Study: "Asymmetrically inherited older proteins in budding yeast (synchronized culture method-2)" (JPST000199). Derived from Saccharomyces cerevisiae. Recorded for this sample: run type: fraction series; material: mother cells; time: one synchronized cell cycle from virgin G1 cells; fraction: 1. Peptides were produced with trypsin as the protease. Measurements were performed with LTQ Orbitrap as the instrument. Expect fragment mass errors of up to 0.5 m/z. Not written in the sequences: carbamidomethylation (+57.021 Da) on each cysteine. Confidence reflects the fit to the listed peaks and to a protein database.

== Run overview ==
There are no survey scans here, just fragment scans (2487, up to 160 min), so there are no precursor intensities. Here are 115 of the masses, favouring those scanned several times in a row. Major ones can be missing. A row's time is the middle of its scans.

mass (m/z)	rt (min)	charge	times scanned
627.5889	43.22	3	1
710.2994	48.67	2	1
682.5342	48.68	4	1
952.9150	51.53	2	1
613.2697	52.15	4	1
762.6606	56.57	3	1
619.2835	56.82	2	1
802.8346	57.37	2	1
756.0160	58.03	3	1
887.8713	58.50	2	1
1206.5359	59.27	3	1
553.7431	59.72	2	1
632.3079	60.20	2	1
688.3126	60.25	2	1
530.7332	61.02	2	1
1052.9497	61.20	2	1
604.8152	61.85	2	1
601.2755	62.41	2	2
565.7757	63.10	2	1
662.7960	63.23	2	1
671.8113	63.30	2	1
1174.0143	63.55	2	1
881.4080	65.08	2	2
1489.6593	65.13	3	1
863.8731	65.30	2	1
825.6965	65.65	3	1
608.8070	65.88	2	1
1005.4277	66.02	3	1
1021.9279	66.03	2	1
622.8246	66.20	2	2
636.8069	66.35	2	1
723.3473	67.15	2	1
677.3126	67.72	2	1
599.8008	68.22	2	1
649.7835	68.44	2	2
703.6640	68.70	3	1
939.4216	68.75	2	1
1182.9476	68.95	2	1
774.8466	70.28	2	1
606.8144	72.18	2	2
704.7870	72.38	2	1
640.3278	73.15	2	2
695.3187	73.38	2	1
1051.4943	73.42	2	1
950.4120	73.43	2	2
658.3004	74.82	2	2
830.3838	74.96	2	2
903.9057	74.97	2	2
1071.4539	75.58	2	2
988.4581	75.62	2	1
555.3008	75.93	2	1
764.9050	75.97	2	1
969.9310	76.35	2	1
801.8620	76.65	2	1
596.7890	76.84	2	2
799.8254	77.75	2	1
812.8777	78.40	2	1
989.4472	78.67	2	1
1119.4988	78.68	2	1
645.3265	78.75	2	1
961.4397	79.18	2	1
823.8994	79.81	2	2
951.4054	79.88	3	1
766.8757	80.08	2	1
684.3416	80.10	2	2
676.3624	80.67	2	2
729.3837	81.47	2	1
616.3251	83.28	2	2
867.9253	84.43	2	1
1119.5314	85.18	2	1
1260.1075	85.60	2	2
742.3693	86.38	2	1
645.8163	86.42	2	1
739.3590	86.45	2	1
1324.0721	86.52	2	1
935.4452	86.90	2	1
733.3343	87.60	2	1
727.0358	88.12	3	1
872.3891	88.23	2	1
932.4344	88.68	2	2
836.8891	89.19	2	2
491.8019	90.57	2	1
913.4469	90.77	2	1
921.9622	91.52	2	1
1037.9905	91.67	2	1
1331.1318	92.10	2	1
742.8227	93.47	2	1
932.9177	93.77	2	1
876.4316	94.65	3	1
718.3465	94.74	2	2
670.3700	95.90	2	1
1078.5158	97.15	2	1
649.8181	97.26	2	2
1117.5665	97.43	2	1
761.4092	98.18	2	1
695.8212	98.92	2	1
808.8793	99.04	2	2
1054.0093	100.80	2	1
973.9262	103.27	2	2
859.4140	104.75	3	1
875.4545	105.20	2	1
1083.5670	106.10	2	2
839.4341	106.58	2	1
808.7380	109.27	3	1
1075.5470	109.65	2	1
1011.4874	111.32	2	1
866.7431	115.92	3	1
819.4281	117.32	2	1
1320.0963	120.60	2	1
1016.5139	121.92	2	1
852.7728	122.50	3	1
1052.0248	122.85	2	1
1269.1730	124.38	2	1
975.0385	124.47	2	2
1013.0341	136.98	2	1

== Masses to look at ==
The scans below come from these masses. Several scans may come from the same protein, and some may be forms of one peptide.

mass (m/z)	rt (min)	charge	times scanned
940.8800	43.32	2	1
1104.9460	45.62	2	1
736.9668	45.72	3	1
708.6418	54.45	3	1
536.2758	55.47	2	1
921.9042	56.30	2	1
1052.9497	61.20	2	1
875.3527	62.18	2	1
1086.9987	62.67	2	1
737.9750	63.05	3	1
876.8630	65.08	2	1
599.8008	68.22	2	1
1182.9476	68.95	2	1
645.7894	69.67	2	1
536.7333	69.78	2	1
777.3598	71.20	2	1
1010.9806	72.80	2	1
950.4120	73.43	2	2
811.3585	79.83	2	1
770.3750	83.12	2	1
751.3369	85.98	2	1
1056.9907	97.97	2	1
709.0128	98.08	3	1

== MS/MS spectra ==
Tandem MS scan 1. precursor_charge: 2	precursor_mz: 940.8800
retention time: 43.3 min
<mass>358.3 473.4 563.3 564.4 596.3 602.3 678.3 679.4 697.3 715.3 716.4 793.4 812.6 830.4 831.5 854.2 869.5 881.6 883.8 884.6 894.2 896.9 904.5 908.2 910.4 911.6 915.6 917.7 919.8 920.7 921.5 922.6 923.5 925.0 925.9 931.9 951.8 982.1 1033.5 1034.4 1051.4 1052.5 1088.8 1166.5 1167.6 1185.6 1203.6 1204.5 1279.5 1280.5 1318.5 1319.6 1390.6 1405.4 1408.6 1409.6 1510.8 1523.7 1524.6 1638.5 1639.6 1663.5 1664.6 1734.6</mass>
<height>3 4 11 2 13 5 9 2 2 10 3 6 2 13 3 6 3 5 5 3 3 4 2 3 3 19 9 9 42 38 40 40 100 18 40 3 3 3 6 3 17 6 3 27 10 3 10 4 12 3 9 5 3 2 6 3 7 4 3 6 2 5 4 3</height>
Peptide call: GGKDDEIDEEDDSEEAK
Match confidence: very strong
Source protein: ATP-dependent RNA helicase DRS1 (DRS1, P32892)
Fragment matches:
| m/z | ion |
|---|---|
| 563.3 | y5 |
| 678.3 | y6 |
| 793.4 | y7 |
| 922.6 | y8 |
| 1051.4 | y9 |
| 1166.5 | y10 |
| 1279.5 | y11 |
| 1408.6 | y12 |
| 1523.7 | y13 |
| 883.8 | y15 2+ |
| 358.3 | b4 |
| 602.3 | b6 |
| 715.3 | b7 |
| 830.4 | b8 |
| 1203.6 | b11 |
| 1318.5 | b12 |
| 1405.4 | b13 |
| 1663.5 | b15 |
| 1734.6 | b16 |
| 904.5 | y8-H2O |
| 1033.5 | y9-H2O |
| 1390.6 | y12-H2O |
| 697.3 | b7-H2O |
| 1185.6 | b11-H2O |
| 931.9 | p-H2O 2+ |
| 564.4 | y5 iso1 |
| 679.4 | y6 iso1 |
| 716.4 | b7 iso1 |
| 831.5 | b8 iso1 |
| 1052.5 | y9 iso1 |
| 1167.6 | y10 iso1 |
| 1204.5 | b11 iso1 |
| 1280.5 | y11 iso1 |
| 1319.6 | b12 iso1 |
| 1409.6 | y12 iso1 |
| 1524.6 | y13 iso1 |
| 1664.6 | b15 iso1 |

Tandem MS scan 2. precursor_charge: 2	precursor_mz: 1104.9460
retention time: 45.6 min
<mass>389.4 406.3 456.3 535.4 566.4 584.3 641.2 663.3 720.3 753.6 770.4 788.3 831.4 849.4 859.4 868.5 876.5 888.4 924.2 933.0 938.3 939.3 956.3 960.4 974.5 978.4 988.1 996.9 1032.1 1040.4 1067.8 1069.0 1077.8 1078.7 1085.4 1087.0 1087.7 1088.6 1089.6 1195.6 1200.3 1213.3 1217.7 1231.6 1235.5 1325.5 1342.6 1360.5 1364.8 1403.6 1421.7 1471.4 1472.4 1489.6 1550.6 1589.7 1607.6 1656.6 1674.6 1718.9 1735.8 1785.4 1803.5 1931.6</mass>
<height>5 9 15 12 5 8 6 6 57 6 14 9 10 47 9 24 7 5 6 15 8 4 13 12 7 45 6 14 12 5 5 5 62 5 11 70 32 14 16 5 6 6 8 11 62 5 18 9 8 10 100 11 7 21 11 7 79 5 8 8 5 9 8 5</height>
Peptide call: ESQEQGEGEEQEEGQEQMK
Match confidence: very strong
Source protein: Ubiquitin carboxyl-terminal hydrolase 1 (UBP1, P25037)
Fragment matches:
| m/z | ion |
|---|---|
| 406.3 | y3 |
| 535.4 | y4 |
| 663.3 | y5 |
| 720.3 | y6 |
| 849.4 | y7 |
| 978.4 | y8 |
| 1235.5 | y10 |
| 1364.8 | y11 |
| 1421.7 | y12 |
| 1550.6 | y13 |
| 1607.6 | y14 |
| 1735.8 | y15 |
| 868.5 | y15 2+ |
| 933.0 | y16 2+ |
| 996.9 | y17 2+ |
| 1040.4 | y18 2+ |
| 788.3 | b7 |
| 974.5 | b9 |
| 1231.6 | b11 |
| 1360.5 | b12 |
| 1489.6 | b13 |
| 1674.6 | b15 |
| 1803.5 | b16 |
| 1931.6 | b17 |
| 831.4 | y7-H2O |
| 960.4 | y8-H2O |
| 1089.6 | y9-NH3 |
| 1403.6 | y12-H2O |
| 1589.7 | y14-H2O |
| 859.4 | y15-H2O 2+ |
| 988.1 | y17-H2O 2+ |
| 456.3 | b4-H2O |
| 584.3 | b5-H2O |
| 641.2 | b6-H2O |
| 770.4 | b7-H2O |
| 956.3 | b9-H2O |
| 1085.4 | b10-H2O |
| 1213.3 | b11-H2O |
| 1342.6 | b12-H2O |
| 1656.6 | b15-H2O |

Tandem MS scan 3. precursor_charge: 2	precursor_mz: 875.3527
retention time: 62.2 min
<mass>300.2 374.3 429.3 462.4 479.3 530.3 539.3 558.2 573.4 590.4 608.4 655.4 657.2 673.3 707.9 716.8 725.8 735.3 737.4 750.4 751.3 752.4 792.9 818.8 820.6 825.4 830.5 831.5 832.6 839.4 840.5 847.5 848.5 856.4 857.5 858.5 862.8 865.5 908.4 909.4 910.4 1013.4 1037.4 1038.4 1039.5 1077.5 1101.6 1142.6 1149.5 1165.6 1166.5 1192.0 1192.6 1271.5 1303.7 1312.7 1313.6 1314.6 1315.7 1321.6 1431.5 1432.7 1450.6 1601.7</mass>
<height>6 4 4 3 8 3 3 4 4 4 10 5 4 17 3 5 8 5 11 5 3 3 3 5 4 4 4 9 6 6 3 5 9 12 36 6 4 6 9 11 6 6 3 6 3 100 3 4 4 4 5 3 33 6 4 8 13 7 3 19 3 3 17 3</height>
Peptide call: LWEEDPDQEECSGR
Match confidence: very strong
Source protein: Nucleoporin SEH1 (SEH1, P53011)
Fragment matches:
| m/z | ion |
|---|---|
| 479.3 | y4 |
| 608.4 | y5 |
| 737.4 | y6 |
| 865.5 | y7 |
| 1077.5 | y9 |
| 539.3 | y9 2+ |
| 1192.6 | y10 |
| 1321.6 | y11 |
| 1450.6 | y12 |
| 725.8 | y12 2+ |
| 818.8 | y13 2+ |
| 300.2 | b2 |
| 429.3 | b3 |
| 558.2 | b4 |
| 673.3 | b5 |
| 1013.4 | b8 |
| 1142.6 | b9 |
| 1271.5 | b10 |
| 1431.5 | b11 |
| 847.5 | y7-H2O |
| 848.5 | y7-NH3 |
| 655.4 | b5-H2O |
| 752.4 | b6-H2O |
| 530.3 | a4 |
| 857.5 | a7 |

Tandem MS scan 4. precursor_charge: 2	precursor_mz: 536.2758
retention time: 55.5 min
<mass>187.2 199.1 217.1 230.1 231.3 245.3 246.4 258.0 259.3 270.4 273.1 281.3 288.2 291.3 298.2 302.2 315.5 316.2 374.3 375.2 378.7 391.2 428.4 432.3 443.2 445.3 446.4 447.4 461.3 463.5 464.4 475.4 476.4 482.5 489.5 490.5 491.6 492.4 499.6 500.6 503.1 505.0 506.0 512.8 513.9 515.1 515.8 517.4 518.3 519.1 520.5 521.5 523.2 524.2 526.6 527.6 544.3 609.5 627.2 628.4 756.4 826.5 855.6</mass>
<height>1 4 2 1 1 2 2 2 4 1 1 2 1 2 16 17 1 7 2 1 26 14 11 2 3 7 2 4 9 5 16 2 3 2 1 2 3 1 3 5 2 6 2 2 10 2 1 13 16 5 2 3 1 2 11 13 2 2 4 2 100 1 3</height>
Peptide call: DTVPDVAQAR
Match confidence: very strong
Source protein: ADP-ribosylation factor guanine nucleotide-exchange factor SEC7 (SEC7, P11075)
Fragment matches:
| m/z | ion |
|---|---|
| 445.3 | y4 |
| 756.4 | y7 |
| 378.7 | y7 2+ |
| 855.6 | y8 |
| 316.2 | b3 |
| 627.2 | b6 |
| 199.1 | b2-H2O |
| 298.2 | b3-H2O |
| 428.4 | y8 2+ or y4-NH3 |
| 527.6 | p-H2O 2+ |
| 446.4 | y4 iso1 |

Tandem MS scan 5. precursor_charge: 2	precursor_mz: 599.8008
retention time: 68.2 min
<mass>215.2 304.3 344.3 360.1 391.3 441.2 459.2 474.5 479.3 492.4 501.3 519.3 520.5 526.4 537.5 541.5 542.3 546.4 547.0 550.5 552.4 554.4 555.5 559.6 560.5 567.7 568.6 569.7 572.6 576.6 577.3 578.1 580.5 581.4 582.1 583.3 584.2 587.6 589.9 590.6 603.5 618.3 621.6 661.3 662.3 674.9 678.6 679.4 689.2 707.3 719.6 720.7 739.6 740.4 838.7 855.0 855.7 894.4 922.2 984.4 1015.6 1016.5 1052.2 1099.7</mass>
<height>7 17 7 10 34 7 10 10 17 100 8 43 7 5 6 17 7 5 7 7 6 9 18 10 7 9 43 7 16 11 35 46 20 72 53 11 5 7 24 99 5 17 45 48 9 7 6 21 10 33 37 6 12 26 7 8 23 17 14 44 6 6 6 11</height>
Peptide call: VDEDLEPTFK(+6.02)
Match confidence: strong
Source protein: Serine/threonine-protein phosphatase PP1-1 (SIT4, P20604)
Fragment matches:
| m/z | ion |
|---|---|
| 740.4 | y6 |
| 855.7 | y7 |
| 984.4 | y8 |
| 1099.7 | y9 |
| 550.5 | y9 2+ |
| 215.2 | b2 |
| 344.3 | b3 |
| 459.2 | b4 |
| 541.5 | y9-H2O 2+ |
| 441.2 | b4-H2O |
| 590.6 | p-H2O 2+ |

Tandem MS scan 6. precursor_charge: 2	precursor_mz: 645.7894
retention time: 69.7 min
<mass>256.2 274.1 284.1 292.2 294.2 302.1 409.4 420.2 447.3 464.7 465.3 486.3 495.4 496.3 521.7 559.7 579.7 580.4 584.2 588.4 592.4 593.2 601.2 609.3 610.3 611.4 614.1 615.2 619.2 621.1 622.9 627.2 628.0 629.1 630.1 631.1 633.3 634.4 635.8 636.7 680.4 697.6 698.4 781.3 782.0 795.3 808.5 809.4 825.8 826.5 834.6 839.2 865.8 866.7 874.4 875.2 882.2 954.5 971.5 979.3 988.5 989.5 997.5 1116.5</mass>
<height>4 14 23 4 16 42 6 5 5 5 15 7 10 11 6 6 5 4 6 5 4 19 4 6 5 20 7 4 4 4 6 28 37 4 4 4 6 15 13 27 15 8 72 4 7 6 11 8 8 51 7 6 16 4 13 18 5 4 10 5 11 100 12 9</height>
Peptide call: DWYQSDSDLR(+6.02)
Match confidence: very strong
Source protein: Nucleoporin NUP157 (NUP157, P40064)
Fragment matches:
| m/z | ion |
|---|---|
| 294.2 | y2 |
| 409.4 | y3 |
| 496.3 | y4 |
| 611.4 | y5 |
| 698.4 | y6 |
| 826.5 | y7 |
| 989.5 | y8 |
| 495.4 | y8 2+ |
| 588.4 | y9 2+ |
| 302.1 | b2 |
| 465.3 | b3 |
| 593.2 | b4 |
| 680.4 | b5 |
| 795.3 | b6 |
| 997.5 | b8 |
| 808.5 | y7-H2O |
| 971.5 | y8-H2O |
| 284.1 | b2-H2O |
| 447.3 | b3-H2O |
| 979.3 | b8-H2O |
| 274.1 | a2 |
| 636.7 | p-H2O 2+ |

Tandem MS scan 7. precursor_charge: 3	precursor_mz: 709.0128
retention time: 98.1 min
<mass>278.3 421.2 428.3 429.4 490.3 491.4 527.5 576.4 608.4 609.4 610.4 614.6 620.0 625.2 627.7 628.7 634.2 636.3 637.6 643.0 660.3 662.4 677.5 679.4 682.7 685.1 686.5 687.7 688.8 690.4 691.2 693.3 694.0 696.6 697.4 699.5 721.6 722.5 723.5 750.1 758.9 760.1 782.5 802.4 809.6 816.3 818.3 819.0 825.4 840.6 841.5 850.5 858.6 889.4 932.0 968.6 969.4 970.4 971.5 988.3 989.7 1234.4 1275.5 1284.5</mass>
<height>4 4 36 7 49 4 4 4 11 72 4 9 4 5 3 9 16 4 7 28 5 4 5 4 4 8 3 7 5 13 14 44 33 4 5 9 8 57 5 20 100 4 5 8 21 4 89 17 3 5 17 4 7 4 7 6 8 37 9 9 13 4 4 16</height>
Peptide call: no reliable match

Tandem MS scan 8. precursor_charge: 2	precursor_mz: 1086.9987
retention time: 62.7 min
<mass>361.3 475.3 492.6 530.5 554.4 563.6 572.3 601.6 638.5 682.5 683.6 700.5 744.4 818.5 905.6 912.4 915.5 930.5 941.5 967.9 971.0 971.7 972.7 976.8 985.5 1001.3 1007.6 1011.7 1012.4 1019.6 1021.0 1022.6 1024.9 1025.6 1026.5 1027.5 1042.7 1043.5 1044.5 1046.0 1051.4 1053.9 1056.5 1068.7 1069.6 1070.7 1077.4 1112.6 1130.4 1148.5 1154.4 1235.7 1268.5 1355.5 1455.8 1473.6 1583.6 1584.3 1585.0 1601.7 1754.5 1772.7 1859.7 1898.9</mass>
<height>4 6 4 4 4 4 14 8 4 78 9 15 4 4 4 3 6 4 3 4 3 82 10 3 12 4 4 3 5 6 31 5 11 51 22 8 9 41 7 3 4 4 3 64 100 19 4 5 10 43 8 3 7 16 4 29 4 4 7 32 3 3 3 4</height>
Peptide call: AEISSTTQSNEPEVQPEAAAN
Match confidence: very strong
Source protein: tRNA pseudouridine synthase 1 (PUS1, Q12211)
Fragment matches:
| m/z | ion |
|---|---|
| 475.3 | y5 |
| 572.3 | y6 |
| 700.5 | y7 |
| 1025.6 | y10 |
| 1154.4 | y11 |
| 1268.5 | y12 |
| 1355.5 | y13 |
| 1772.7 | y17 |
| 1859.7 | y18 |
| 818.5 | b8 |
| 1019.6 | b10 |
| 1148.5 | b11 |
| 1473.6 | b14 |
| 1601.7 | b15 |
| 1898.9 | b18 |
| 554.4 | y6-H2O |
| 1007.6 | y10-H2O |
| 1130.4 | b11-H2O |
| 1583.6 | b15-H2O |
| 1026.5 | y10 iso1 |

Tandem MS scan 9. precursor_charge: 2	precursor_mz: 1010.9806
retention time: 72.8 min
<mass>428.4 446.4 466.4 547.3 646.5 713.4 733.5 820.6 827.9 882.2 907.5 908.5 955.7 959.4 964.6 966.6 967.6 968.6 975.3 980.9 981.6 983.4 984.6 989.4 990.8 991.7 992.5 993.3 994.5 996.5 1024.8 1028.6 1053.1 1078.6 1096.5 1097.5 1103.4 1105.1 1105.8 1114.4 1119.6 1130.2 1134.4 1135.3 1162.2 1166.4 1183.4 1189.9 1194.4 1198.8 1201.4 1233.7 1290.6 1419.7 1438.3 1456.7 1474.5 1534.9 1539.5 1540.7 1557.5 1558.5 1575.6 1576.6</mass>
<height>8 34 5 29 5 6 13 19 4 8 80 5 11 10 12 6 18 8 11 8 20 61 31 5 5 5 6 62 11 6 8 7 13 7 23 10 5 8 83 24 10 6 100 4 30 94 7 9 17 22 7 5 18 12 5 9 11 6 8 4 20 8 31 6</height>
Peptide call: EELDDEGNVISSSVTPTTK
Match confidence: very strong
Source protein: Bud site selection protein 27 (BUD27, P43573)
Fragment matches:
| m/z | ion |
|---|---|
| 446.4 | y4 |
| 547.3 | y5 |
| 646.5 | y6 |
| 733.5 | y7 |
| 820.6 | y8 |
| 907.5 | y9 |
| 1119.6 | y11 |
| 1233.7 | y12 |
| 1290.6 | y13 |
| 1419.7 | y14 |
| 1534.9 | y15 |
| 882.2 | y17 2+ |
| 1114.4 | b10 |
| 1201.4 | b11 |
| 1474.5 | b14 |
| 1575.6 | b15 |
| 428.4 | y4-H2O |
| 713.4 | b6-H2O |
| 983.4 | b9-H2O |
| 1096.5 | b10-H2O |
| 1183.4 | b11-H2O |
| 1456.7 | b14-H2O |
| 908.5 | y9 iso1 |
| 1576.6 | b15 iso1 |

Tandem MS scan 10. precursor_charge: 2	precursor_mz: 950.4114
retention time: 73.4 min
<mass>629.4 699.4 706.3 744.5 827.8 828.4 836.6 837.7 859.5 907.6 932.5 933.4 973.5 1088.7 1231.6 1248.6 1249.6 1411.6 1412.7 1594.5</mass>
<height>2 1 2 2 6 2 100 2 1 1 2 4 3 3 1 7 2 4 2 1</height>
Peptide call: EVPYYCDNDDNNIIR
Match confidence: very strong
Source protein: Broad-specificity phosphatase YOR283W (YOR283W, Q12040)
Fragment matches:
| m/z | ion |
|---|---|
| 629.4 | y5 |
| 744.5 | y6 |
| 973.5 | y8 |
| 1088.7 | y9 |
| 1248.6 | y10 |
| 1411.6 | y11 |
| 836.6 | y13 2+ |
| 1231.6 | y10-NH3 |
| 1249.6 | y10 iso1 |
| 1412.7 | y11 iso1 |

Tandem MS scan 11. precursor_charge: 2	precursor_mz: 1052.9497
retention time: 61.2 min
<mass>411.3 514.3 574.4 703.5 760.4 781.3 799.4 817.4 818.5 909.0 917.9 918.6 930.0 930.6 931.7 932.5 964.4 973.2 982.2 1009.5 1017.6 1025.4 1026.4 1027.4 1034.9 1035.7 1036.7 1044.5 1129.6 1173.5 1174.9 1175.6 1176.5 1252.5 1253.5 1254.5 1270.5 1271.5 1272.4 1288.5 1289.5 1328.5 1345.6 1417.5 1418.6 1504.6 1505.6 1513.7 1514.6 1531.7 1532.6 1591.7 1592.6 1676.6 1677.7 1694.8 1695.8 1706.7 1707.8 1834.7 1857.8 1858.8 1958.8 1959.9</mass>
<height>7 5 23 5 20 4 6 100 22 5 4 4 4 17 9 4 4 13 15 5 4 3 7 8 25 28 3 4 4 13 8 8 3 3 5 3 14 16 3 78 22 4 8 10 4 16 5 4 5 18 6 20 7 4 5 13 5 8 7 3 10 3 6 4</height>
Peptide call: AAQQDSSEDENIGGEYYTK
Match confidence: very strong
Source protein: Ubiquitin carboxyl-terminal hydrolase 1 (UBP1, P25037)
Fragment matches:
| m/z | ion |
|---|---|
| 411.3 | y3 |
| 574.4 | y4 |
| 703.5 | y5 |
| 760.4 | y6 |
| 930.6 | y8 |
| 1173.5 | y10 |
| 1417.5 | y12 |
| 1504.6 | y13 |
| 1591.7 | y14 |
| 1706.7 | y15 |
| 1834.7 | y16 |
| 917.9 | y16 2+ |
| 982.2 | y17 2+ |
| 1017.6 | y18 2+ |
| 514.3 | b5 |
| 1175.6 | b11 |
| 1345.6 | b13 |
| 1531.7 | b15 |
| 1694.8 | b16 |
| 1857.8 | b17 |
| 1958.8 | b18 |
| 1026.4 | y9-H2O |
| 1027.4 | y9-NH3 |
| 973.2 | y17-H2O 2+ |
| 1328.5 | b13-NH3 |
| 1513.7 | b15-H2O |
| 1514.6 | b15-NH3 |
| 1676.6 | b16-H2O |
| 1677.7 | b16-NH3 |
| 817.4 | y7 or b8 |
| 1270.5 | b12-H2O or y11-H2O |
| 1271.5 | b12-NH3 or y11-NH3 |
| 1288.5 | y11 or b12 |
| 931.7 | y8 iso1 |
| 1176.5 | b11 iso1 |
| 1418.6 | y12 iso1 |
| 1505.6 | y13 iso1 |
| 1532.6 | b15 iso1 |
| 1592.6 | y14 iso1 |
| 1695.8 | b16 iso1 |
| 1707.8 | y15 iso1 |
| 1858.8 | b17 iso1 |
| 1959.9 | b18 iso1 |

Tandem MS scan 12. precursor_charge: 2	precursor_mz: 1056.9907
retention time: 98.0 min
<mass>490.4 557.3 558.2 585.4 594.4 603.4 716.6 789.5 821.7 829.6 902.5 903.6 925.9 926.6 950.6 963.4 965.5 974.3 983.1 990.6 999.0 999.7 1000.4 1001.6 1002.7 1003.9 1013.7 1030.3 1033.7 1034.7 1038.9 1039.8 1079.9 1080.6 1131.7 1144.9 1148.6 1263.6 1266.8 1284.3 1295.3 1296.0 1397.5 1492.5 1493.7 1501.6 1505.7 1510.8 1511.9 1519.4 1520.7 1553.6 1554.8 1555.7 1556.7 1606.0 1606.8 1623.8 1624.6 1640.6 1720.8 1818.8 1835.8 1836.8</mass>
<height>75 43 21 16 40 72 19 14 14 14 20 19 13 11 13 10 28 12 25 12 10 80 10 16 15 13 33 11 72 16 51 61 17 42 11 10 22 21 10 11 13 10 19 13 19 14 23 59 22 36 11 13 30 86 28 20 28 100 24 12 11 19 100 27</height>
Peptide call: DFSEENKDDGFLILPDMK
Match confidence: very strong
Source protein: m7GpppX diphosphatase (DCS1, Q06151)
Fragment matches:
| m/z | ion |
|---|---|
| 490.4 | y4 |
| 603.4 | y5 |
| 716.6 | y6 |
| 829.6 | y7 |
| 1033.7 | y9 |
| 1148.6 | y10 |
| 1263.6 | y11 |
| 1505.7 | y13 |
| 999.7 | y17 2+ |
| 965.5 | b8 |
| 1080.6 | b9 |
| 1397.5 | b12 |
| 1510.8 | b13 |
| 1623.8 | b14 |
| 1720.8 | b15 |
| 1835.8 | b16 |
| 585.4 | y5-H2O |
| 1131.7 | y10-NH3 |
| 1493.7 | b13-NH3 |
| 1606.8 | b14-NH3 |
| 1818.8 | b16-NH3 |
| 1034.7 | y9 iso1 |
| 1511.9 | b13 iso1 |
| 1624.6 | b14 iso1 |
| 1836.8 | b16 iso1 |

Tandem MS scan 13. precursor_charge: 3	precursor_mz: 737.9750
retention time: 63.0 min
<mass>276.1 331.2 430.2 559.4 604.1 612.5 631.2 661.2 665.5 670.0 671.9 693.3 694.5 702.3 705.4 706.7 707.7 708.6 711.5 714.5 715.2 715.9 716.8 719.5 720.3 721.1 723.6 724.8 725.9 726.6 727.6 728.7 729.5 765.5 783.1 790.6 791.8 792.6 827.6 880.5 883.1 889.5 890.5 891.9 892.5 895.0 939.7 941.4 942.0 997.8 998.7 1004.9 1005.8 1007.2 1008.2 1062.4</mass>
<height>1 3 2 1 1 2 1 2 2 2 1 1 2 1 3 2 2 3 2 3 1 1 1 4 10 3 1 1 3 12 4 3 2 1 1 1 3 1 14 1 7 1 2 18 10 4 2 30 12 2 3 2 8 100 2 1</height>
Peptide call: AQMVEAEDDSHLDEMNEDK(+6.02)
Match confidence: very strong
Source protein: Actin-related protein 5 (ARP5, P53946)
Fragment matches:
| m/z | ion |
|---|---|
| 612.5 | y10 2+ |
| 791.8 | y13 2+ |
| 827.6 | y14 2+ |
| 891.9 | y15 2+ |
| 941.4 | y16 2+ |
| 1007.2 | y17 2+ |
| 714.5 | y18 3+ |
| 331.2 | b3 |

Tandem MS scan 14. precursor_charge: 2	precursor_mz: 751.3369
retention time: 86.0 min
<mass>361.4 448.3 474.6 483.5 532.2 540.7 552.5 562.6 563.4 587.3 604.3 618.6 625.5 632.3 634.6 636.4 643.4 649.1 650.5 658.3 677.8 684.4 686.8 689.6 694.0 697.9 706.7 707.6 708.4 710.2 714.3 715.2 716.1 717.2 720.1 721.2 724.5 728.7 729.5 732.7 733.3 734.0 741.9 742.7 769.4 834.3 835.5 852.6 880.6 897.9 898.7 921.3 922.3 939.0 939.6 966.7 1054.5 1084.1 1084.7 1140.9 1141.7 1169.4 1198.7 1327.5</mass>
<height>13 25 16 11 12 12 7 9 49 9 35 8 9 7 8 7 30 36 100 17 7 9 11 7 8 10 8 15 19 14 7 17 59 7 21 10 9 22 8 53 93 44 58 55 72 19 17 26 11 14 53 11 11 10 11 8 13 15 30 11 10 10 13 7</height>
Peptide call: DTSNWELSDSWR(+6.02)
Match confidence: very strong
Source protein: Nucleoporin SEH1 (SEH1, P53011)
Fragment matches:
| m/z | ion |
|---|---|
| 769.4 | y6 |
| 898.7 | y7 |
| 1084.7 | y8 |
| 1198.7 | y9 |
| 643.4 | y10 2+ |
| 694.0 | y11 2+ |
| 604.3 | b5 |
| 733.3 | b6 |
| 552.5 | y4-NH3 |
| 634.6 | y10-H2O 2+ |
| 587.3 | b5-NH3 |
| 715.2 | b6-H2O |
| 741.9 | p-H2O 2+ |

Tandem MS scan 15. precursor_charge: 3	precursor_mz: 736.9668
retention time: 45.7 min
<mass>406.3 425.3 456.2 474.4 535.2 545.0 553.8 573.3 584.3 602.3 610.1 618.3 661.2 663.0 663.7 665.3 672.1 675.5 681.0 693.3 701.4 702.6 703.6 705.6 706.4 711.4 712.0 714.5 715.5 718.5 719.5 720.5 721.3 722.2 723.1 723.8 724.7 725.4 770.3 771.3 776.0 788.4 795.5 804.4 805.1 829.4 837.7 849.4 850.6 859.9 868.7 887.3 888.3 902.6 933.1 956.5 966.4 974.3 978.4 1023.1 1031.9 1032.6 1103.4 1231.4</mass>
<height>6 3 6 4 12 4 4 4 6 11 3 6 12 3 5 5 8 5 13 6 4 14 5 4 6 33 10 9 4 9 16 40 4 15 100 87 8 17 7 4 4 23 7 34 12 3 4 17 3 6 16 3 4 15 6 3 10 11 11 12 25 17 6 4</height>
The same neutral mass as scan 2, in a different charge state and at about the same time. Shared peaks include that scan's b11, y3, y4, y6, y7, y8, y15 2+ and y16 2+.
Peptide call: ESQEQGEGEEQEEGQEQMK
Match confidence: very strong
Source protein: Ubiquitin carboxyl-terminal hydrolase 1 (UBP1, P25037)
Fragment matches:
| m/z | ion |
|---|---|
| 406.3 | y3 |
| 535.2 | y4 |
| 720.5 | y6 |
| 849.4 | y7 |
| 425.3 | y7 2+ |
| 978.4 | y8 |
| 553.8 | y9 2+ |
| 618.3 | y10 2+ |
| 711.4 | y12 2+ |
| 776.0 | y13 2+ |
| 804.4 | y14 2+ |
| 868.7 | y15 2+ |
| 933.1 | y16 2+ |
| 602.3 | b5 |
| 788.4 | b7 |
| 974.3 | b9 |
| 1103.4 | b10 |
| 1231.4 | b11 |
| 681.0 | b12 2+ |
| 902.6 | b16 2+ |
| 966.4 | b17 2+ |
| 702.6 | y12-H2O 2+ |
| 456.2 | b4-H2O |
| 584.3 | b5-H2O |
| 770.3 | b7-H2O |
| 1023.1 | b18-H2O 2+ |
| 721.3 | y6 iso1 |
| 850.6 | y7 iso1 |

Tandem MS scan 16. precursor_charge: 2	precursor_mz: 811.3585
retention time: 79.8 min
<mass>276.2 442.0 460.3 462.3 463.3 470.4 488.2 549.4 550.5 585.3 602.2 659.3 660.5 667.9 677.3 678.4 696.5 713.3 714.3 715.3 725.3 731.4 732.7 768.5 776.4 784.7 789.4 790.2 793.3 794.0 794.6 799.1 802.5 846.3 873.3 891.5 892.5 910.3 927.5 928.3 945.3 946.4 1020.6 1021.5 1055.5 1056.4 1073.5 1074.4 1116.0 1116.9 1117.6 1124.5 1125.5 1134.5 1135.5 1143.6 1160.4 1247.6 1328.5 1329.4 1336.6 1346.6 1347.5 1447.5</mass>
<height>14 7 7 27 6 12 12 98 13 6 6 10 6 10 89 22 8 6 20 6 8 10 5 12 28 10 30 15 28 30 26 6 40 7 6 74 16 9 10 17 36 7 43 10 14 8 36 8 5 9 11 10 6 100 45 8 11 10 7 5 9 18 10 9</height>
Peptide call: GDDSINEDVQSWTR
Match confidence: very strong
Source protein: Vacuolar protein sorting-associated protein 54 (VPS54, Q12071)
Fragment matches:
| m/z | ion |
|---|---|
| 276.2 | y2 |
| 462.3 | y3 |
| 549.4 | y4 |
| 677.3 | y5 |
| 776.4 | y6 |
| 891.5 | y7 |
| 1020.6 | y8 |
| 1134.5 | y9 |
| 1247.6 | y10 |
| 667.9 | y11 2+ |
| 725.3 | y12 2+ |
| 488.2 | b5 |
| 602.2 | b6 |
| 731.4 | b7 |
| 846.3 | b8 |
| 945.3 | b9 |
| 1073.5 | b10 |
| 1160.4 | b11 |
| 1346.6 | b12 |
| 659.3 | y5-H2O |
| 873.3 | y7-H2O |
| 470.4 | b5-H2O |
| 585.3 | b6-NH3 |
| 713.3 | b7-H2O |
| 714.3 | b7-NH3 |
| 927.5 | b9-H2O |
| 928.3 | b9-NH3 |
| 1055.5 | b10-H2O |
| 1328.5 | b12-H2O |
| 460.3 | a5 |
| 802.5 | p-H2O 2+ |
| 463.3 | y3 iso1 |
| 550.5 | y4 iso1 |
| 678.4 | y5 iso1 |
| 715.3 | b7-NH3 iso1 |
| 892.5 | y7 iso1 |
| 946.4 | b9 iso1 |
| 1021.5 | y8 iso1 |
| 1074.4 | b10 iso1 |
| 1135.5 | y9 iso1 |
| 1329.4 | b12-H2O iso1 |
| 1347.5 | b12 iso1 |

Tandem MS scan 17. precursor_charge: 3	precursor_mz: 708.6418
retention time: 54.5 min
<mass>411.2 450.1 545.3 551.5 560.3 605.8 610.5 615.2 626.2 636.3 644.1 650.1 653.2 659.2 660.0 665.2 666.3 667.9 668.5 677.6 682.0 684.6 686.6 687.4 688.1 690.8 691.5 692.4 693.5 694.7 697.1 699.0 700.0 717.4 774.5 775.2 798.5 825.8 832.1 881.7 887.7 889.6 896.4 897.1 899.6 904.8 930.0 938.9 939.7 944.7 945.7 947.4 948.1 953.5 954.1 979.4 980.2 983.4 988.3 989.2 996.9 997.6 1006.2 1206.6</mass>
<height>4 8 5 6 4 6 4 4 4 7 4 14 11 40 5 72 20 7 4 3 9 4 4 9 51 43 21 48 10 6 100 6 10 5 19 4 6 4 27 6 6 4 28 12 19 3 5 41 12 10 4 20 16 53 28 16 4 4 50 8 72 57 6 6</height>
Peptide call: TEDEEEKETDKVNDENSI
Match confidence: very strong
Source protein: Protein MLP1 (MLP1, Q02455)
Fragment matches:
| m/z | ion |
|---|---|
| 691.5 | y6 |
| 947.4 | y16 2+ |
| 1206.6 | b10 |
| 667.9 | b11 2+ |
| 717.4 | b12 2+ |
| 774.5 | b13 2+ |
| 832.1 | b14 2+ |
| 896.4 | b15 2+ |
| 953.5 | b16 2+ |
| 996.9 | b17 2+ |
| 665.2 | b17 3+ |
| 687.4 | y12-H2O 2+ |

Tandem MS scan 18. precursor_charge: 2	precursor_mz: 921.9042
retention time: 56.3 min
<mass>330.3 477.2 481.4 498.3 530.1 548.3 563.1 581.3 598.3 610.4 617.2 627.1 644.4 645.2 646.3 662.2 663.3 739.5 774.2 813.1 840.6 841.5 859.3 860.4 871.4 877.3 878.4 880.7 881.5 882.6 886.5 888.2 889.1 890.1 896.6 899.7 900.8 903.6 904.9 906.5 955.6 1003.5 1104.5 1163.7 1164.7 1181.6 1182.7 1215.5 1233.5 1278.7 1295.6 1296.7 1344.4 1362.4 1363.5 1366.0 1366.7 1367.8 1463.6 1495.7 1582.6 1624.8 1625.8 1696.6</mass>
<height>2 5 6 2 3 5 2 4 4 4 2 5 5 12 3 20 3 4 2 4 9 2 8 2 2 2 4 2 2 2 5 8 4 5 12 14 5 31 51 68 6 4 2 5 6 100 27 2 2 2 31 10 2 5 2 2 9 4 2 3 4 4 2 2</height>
Peptide call: AM(+15.99)EEANPEDTEETLNK(+6.02)
Match confidence: very strong
Source protein: 1,3-beta-glucan synthase component FKS1 (FKS1, P38631)
Fragment matches:
| m/z | ion |
|---|---|
| 481.4 | y4 |
| 610.4 | y5 |
| 739.5 | y6 |
| 840.6 | y7 |
| 955.6 | y8 |
| 1181.6 | y10 |
| 1295.6 | y11 |
| 1366.7 | y12 |
| 1495.7 | y13 |
| 1624.8 | y14 |
| 813.1 | y14 2+ |
| 886.5 | y15 2+ |
| 477.2 | b4 |
| 548.3 | b5 |
| 662.2 | b6 |
| 1003.5 | b9 |
| 1104.5 | b10 |
| 1233.5 | b11 |
| 1362.4 | b12 |
| 1463.6 | b13 |
| 1163.7 | y10-H2O |
| 1164.7 | y10-NH3 |
| 530.1 | b5-H2O |
| 644.4 | b6-H2O |
| 645.2 | b6-NH3 |
| 871.4 | b8-NH3 |
| 1215.5 | b11-H2O |
| 1344.4 | b12-H2O |
| 646.3 | b6-NH3 iso1 |
| 663.3 | b6 iso1 |
| 841.5 | y7 iso1 |
| 1182.7 | y10 iso1 |
| 1296.7 | y11 iso1 |
| 1363.5 | b12 iso1 |
| 1367.8 | y12 iso1 |
| 1625.8 | y14 iso1 |

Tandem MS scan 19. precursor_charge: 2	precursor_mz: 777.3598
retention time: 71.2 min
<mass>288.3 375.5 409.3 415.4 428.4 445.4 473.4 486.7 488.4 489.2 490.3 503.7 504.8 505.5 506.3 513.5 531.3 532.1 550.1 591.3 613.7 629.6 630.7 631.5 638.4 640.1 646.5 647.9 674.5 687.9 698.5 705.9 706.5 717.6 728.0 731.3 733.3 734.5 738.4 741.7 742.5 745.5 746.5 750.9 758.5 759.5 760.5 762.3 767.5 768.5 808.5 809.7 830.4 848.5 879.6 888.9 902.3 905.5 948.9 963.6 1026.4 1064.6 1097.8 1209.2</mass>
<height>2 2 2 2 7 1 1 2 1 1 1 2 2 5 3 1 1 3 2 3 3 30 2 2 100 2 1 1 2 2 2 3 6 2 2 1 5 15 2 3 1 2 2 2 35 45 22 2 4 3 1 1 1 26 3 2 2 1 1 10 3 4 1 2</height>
Peptide call: YDPNTDPVQDYVK
Match confidence: very strong
Source protein: Nucleoporin NUP157 (NUP157, P40064)
Fragment matches:
| m/z | ion |
|---|---|
| 848.5 | y7 |
| 963.6 | y8 |
| 1064.6 | y9 |
| 638.4 | y11 2+ |
| 591.3 | b5 |
| 706.5 | b6 |
| 902.3 | b8 |
| 734.5 | y6-NH3 |
| 629.6 | y11-H2O 2+ |

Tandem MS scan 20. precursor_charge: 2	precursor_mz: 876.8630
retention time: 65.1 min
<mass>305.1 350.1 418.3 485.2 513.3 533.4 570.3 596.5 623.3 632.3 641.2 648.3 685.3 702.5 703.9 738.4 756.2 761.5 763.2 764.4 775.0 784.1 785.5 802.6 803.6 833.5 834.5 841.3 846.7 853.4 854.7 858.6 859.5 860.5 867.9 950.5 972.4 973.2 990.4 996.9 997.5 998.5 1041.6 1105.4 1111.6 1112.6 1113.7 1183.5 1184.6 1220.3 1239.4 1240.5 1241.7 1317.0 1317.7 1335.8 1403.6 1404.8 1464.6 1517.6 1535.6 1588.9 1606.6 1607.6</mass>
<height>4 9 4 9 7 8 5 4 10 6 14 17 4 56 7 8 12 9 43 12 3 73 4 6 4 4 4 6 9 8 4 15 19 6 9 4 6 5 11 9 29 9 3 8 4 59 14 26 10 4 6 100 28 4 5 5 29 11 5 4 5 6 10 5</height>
Peptide call: GEYYGADDLDDDEAAK(+6.02)
Match confidence: strong
Source protein: Something about silencing protein 10 (SAS10, Q12136)
Fragment matches:
| m/z | ion |
|---|---|
| 997.5 | y9 |
| 1112.6 | y10 |
| 1183.5 | y11 |
| 1240.5 | y12 |
| 1403.6 | y13 |
| 702.5 | y13 2+ |
| 784.1 | y14 2+ |
| 350.1 | b3 |
| 513.3 | b4 |
| 570.3 | b5 |
| 641.2 | b6 |
| 756.2 | b7 |
| 623.3 | b6-H2O |
| 853.4 | b8-H2O |
| 485.2 | a4 |
| 867.9 | p-H2O 2+ |
| 998.5 | y9 iso1 |
| 1113.7 | y10 iso1 |
| 1184.6 | y11 iso1 |
| 1241.7 | y12 iso1 |
| 1404.8 | y13 iso1 |

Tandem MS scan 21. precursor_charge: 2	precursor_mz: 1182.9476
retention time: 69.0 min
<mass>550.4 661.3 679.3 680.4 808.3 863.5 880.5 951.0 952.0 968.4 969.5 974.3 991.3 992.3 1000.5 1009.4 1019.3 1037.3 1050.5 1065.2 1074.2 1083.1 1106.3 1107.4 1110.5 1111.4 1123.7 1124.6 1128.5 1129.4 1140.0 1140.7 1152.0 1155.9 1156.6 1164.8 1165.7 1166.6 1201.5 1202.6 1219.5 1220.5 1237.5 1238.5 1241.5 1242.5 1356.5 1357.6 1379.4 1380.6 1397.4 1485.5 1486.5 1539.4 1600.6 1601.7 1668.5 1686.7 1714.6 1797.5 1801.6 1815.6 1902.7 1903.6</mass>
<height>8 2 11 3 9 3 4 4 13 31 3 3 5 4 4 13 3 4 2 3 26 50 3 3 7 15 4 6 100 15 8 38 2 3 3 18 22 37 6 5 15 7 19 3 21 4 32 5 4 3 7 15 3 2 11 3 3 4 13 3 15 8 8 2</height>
Peptide call: TVFDTSNDEDICCEECQDK
Match confidence: very strong
Source protein: Putative ATP-dependent RNA helicase ECM32 (ECM32, P32644)
Fragment matches:
| m/z | ion |
|---|---|
| 550.4 | y4 |
| 679.3 | y5 |
| 808.3 | y6 |
| 968.4 | y7 |
| 1128.5 | y8 |
| 1241.5 | y9 |
| 1356.5 | y10 |
| 1485.5 | y11 |
| 1600.6 | y12 |
| 1714.6 | y13 |
| 1801.6 | y14 |
| 1902.7 | y15 |
| 952.0 | y15 2+ |
| 1083.1 | y17 2+ |
| 880.5 | b8 |
| 1009.4 | b9 |
| 1124.6 | b10 |
| 1237.5 | b11 |
| 1397.4 | b12 |
| 1686.7 | b14 |
| 1815.6 | b15 |
| 661.3 | y5-H2O |
| 1110.5 | y8-H2O |
| 1111.4 | y8-NH3 |
| 863.5 | b8-NH3 |
| 991.3 | b9-H2O |
| 1106.3 | b10-H2O |
| 1219.5 | b11-H2O |
| 1379.4 | b12-H2O |
| 1539.4 | b13-H2O |
| 1668.5 | b14-H2O |
| 1797.5 | b15-H2O |
| 680.4 | y5 iso1 |
| 969.5 | y7 iso1 |
| 1129.4 | y8 iso1 |
| 1238.5 | b11 iso1 |
| 1242.5 | y9 iso1 |
| 1357.6 | y10 iso1 |
| 1486.5 | y11 iso1 |
| 1601.7 | y12 iso1 |
| 1903.6 | y15 iso1 |

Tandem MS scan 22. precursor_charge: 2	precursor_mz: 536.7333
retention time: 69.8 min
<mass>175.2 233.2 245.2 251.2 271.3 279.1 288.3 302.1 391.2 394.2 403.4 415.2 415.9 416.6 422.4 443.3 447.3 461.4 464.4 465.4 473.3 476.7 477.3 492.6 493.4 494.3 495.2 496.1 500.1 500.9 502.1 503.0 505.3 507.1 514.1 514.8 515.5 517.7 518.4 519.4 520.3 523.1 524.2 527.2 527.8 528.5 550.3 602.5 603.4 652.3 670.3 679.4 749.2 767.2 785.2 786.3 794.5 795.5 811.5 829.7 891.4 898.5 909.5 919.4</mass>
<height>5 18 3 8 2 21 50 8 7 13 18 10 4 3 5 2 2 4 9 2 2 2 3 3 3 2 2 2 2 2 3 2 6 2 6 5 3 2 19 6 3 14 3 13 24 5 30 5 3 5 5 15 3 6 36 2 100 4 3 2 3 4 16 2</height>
Peptide call: YDDEFDIR
Match confidence: very strong
Source protein: AP-3 complex subunit beta (APL6, P46682)
Fragment matches:
| m/z | ion |
|---|---|
| 175.2 | y1 |
| 288.3 | y2 |
| 403.4 | y3 |
| 550.3 | y4 |
| 679.4 | y5 |
| 794.5 | y6 |
| 909.5 | y7 |
| 279.1 | b2 |
| 394.2 | b3 |
| 523.1 | b4 |
| 670.3 | b5 |
| 785.2 | b6 |
| 898.5 | b7 |
| 891.4 | y7-H2O |
| 652.3 | b5-H2O |
| 251.2 | a2 |
| 527.8 | p-H2O 2+ |
| 524.2 | b4 iso1 |
| 786.3 | b6 iso1 |
| 795.5 | y6 iso1 |

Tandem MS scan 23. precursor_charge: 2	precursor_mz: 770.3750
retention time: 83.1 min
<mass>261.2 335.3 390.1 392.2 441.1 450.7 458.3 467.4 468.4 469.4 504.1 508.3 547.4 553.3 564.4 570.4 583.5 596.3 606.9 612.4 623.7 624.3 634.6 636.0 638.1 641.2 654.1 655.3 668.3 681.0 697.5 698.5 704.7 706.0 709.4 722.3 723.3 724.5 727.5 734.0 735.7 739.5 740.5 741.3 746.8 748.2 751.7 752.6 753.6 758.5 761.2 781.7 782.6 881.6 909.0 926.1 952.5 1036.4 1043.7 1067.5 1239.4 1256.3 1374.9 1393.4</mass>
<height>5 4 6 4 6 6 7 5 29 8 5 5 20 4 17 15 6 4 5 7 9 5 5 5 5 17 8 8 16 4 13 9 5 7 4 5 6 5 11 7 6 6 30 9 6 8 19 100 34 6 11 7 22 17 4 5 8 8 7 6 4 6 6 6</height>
Peptide call: EDNNDAVNSIMALK(+6.02)
Match confidence: very strong
Source protein: Proteasome component ECM29 (ECM29, P38737)
Fragment matches:
| m/z | ion |
|---|---|
| 468.4 | y4 |
| 668.3 | y6 |
| 782.6 | y7 |
| 881.6 | y8 |
| 952.5 | y9 |
| 1067.5 | y10 |
| 706.0 | y13 2+ |
| 758.5 | b7 |
| 564.4 | y5-NH3 |
| 570.4 | b5-H2O |
| 641.2 | b6-H2O |
| 740.5 | b7-H2O |
| 761.2 | p-H2O 2+ |
| 469.4 | y4 iso1 |

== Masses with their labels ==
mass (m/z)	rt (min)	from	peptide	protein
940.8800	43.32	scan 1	GGKDDEIDEEDDSEEAK	DRS1
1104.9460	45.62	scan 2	ESQEQGEGEEQEEGQEQMK	UBP1
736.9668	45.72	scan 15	ESQEQGEGEEQEEGQEQMK	UBP1
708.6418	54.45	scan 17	TEDEEEKETDKVNDENSI	MLP1
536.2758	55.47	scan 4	DTVPDVAQAR	SEC7
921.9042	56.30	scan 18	AM(+15.99)EEANPEDTEETLNK(+6.02)	FKS1
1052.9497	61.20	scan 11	AAQQDSSEDENIGGEYYTK	UBP1
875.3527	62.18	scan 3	LWEEDPDQEECSGR	SEH1
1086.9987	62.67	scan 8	AEISSTTQSNEPEVQPEAAAN	PUS1
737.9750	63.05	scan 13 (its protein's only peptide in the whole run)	AQMVEAEDDSHLDEMNEDK(+6.02)	ARP5 (rests on one peptide)
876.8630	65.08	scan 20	GEYYGADDLDDDEAAK(+6.02)	SAS10
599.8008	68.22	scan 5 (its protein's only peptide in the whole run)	VDEDLEPTFK(+6.02)	SIT4 (rests on one peptide)
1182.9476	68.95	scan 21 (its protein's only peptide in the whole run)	TVFDTSNDEDICCEECQDK	ECM32 (rests on one peptide)
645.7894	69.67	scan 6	DWYQSDSDLR(+6.02)	NUP157
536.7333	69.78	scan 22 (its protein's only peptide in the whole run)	YDDEFDIR	APL6 (rests on one peptide)
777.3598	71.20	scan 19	YDPNTDPVQDYVK	NUP157
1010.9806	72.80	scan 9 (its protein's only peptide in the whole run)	EELDDEGNVISSSVTPTTK	BUD27 (rests on one peptide)
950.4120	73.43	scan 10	EVPYYCDNDDNNIIR	YOR283W
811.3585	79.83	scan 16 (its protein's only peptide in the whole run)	GDDSINEDVQSWTR	VPS54 (rests on one peptide)
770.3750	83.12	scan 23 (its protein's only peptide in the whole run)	EDNNDAVNSIMALK(+6.02)	ECM29 (rests on one peptide)
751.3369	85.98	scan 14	DTSNWELSDSWR(+6.02)	SEH1
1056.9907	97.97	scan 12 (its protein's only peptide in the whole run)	DFSEENKDDGFLILPDMK	DCS1 (rests on one peptide)
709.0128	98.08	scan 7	no label	-

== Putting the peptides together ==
- Scans 2, 11 and 15: 2 peptides of Ubiquitin carboxyl-terminal hydrolase 1 (UBP1, P25037). These scans cover residues 525-543 and 775-793 of its 809 residues.
- Scans 3 and 14: 2 peptides of Nucleoporin SEH1 (SEH1, P53011). These scans cover residues 41-52 and 83-96 of its 349 residues.
- Scans 6 and 19: 2 peptides of Nucleoporin NUP157 (NUP157, P40064). These scans cover residues 1349-1358 and 1372-1384 of its 1391 residues.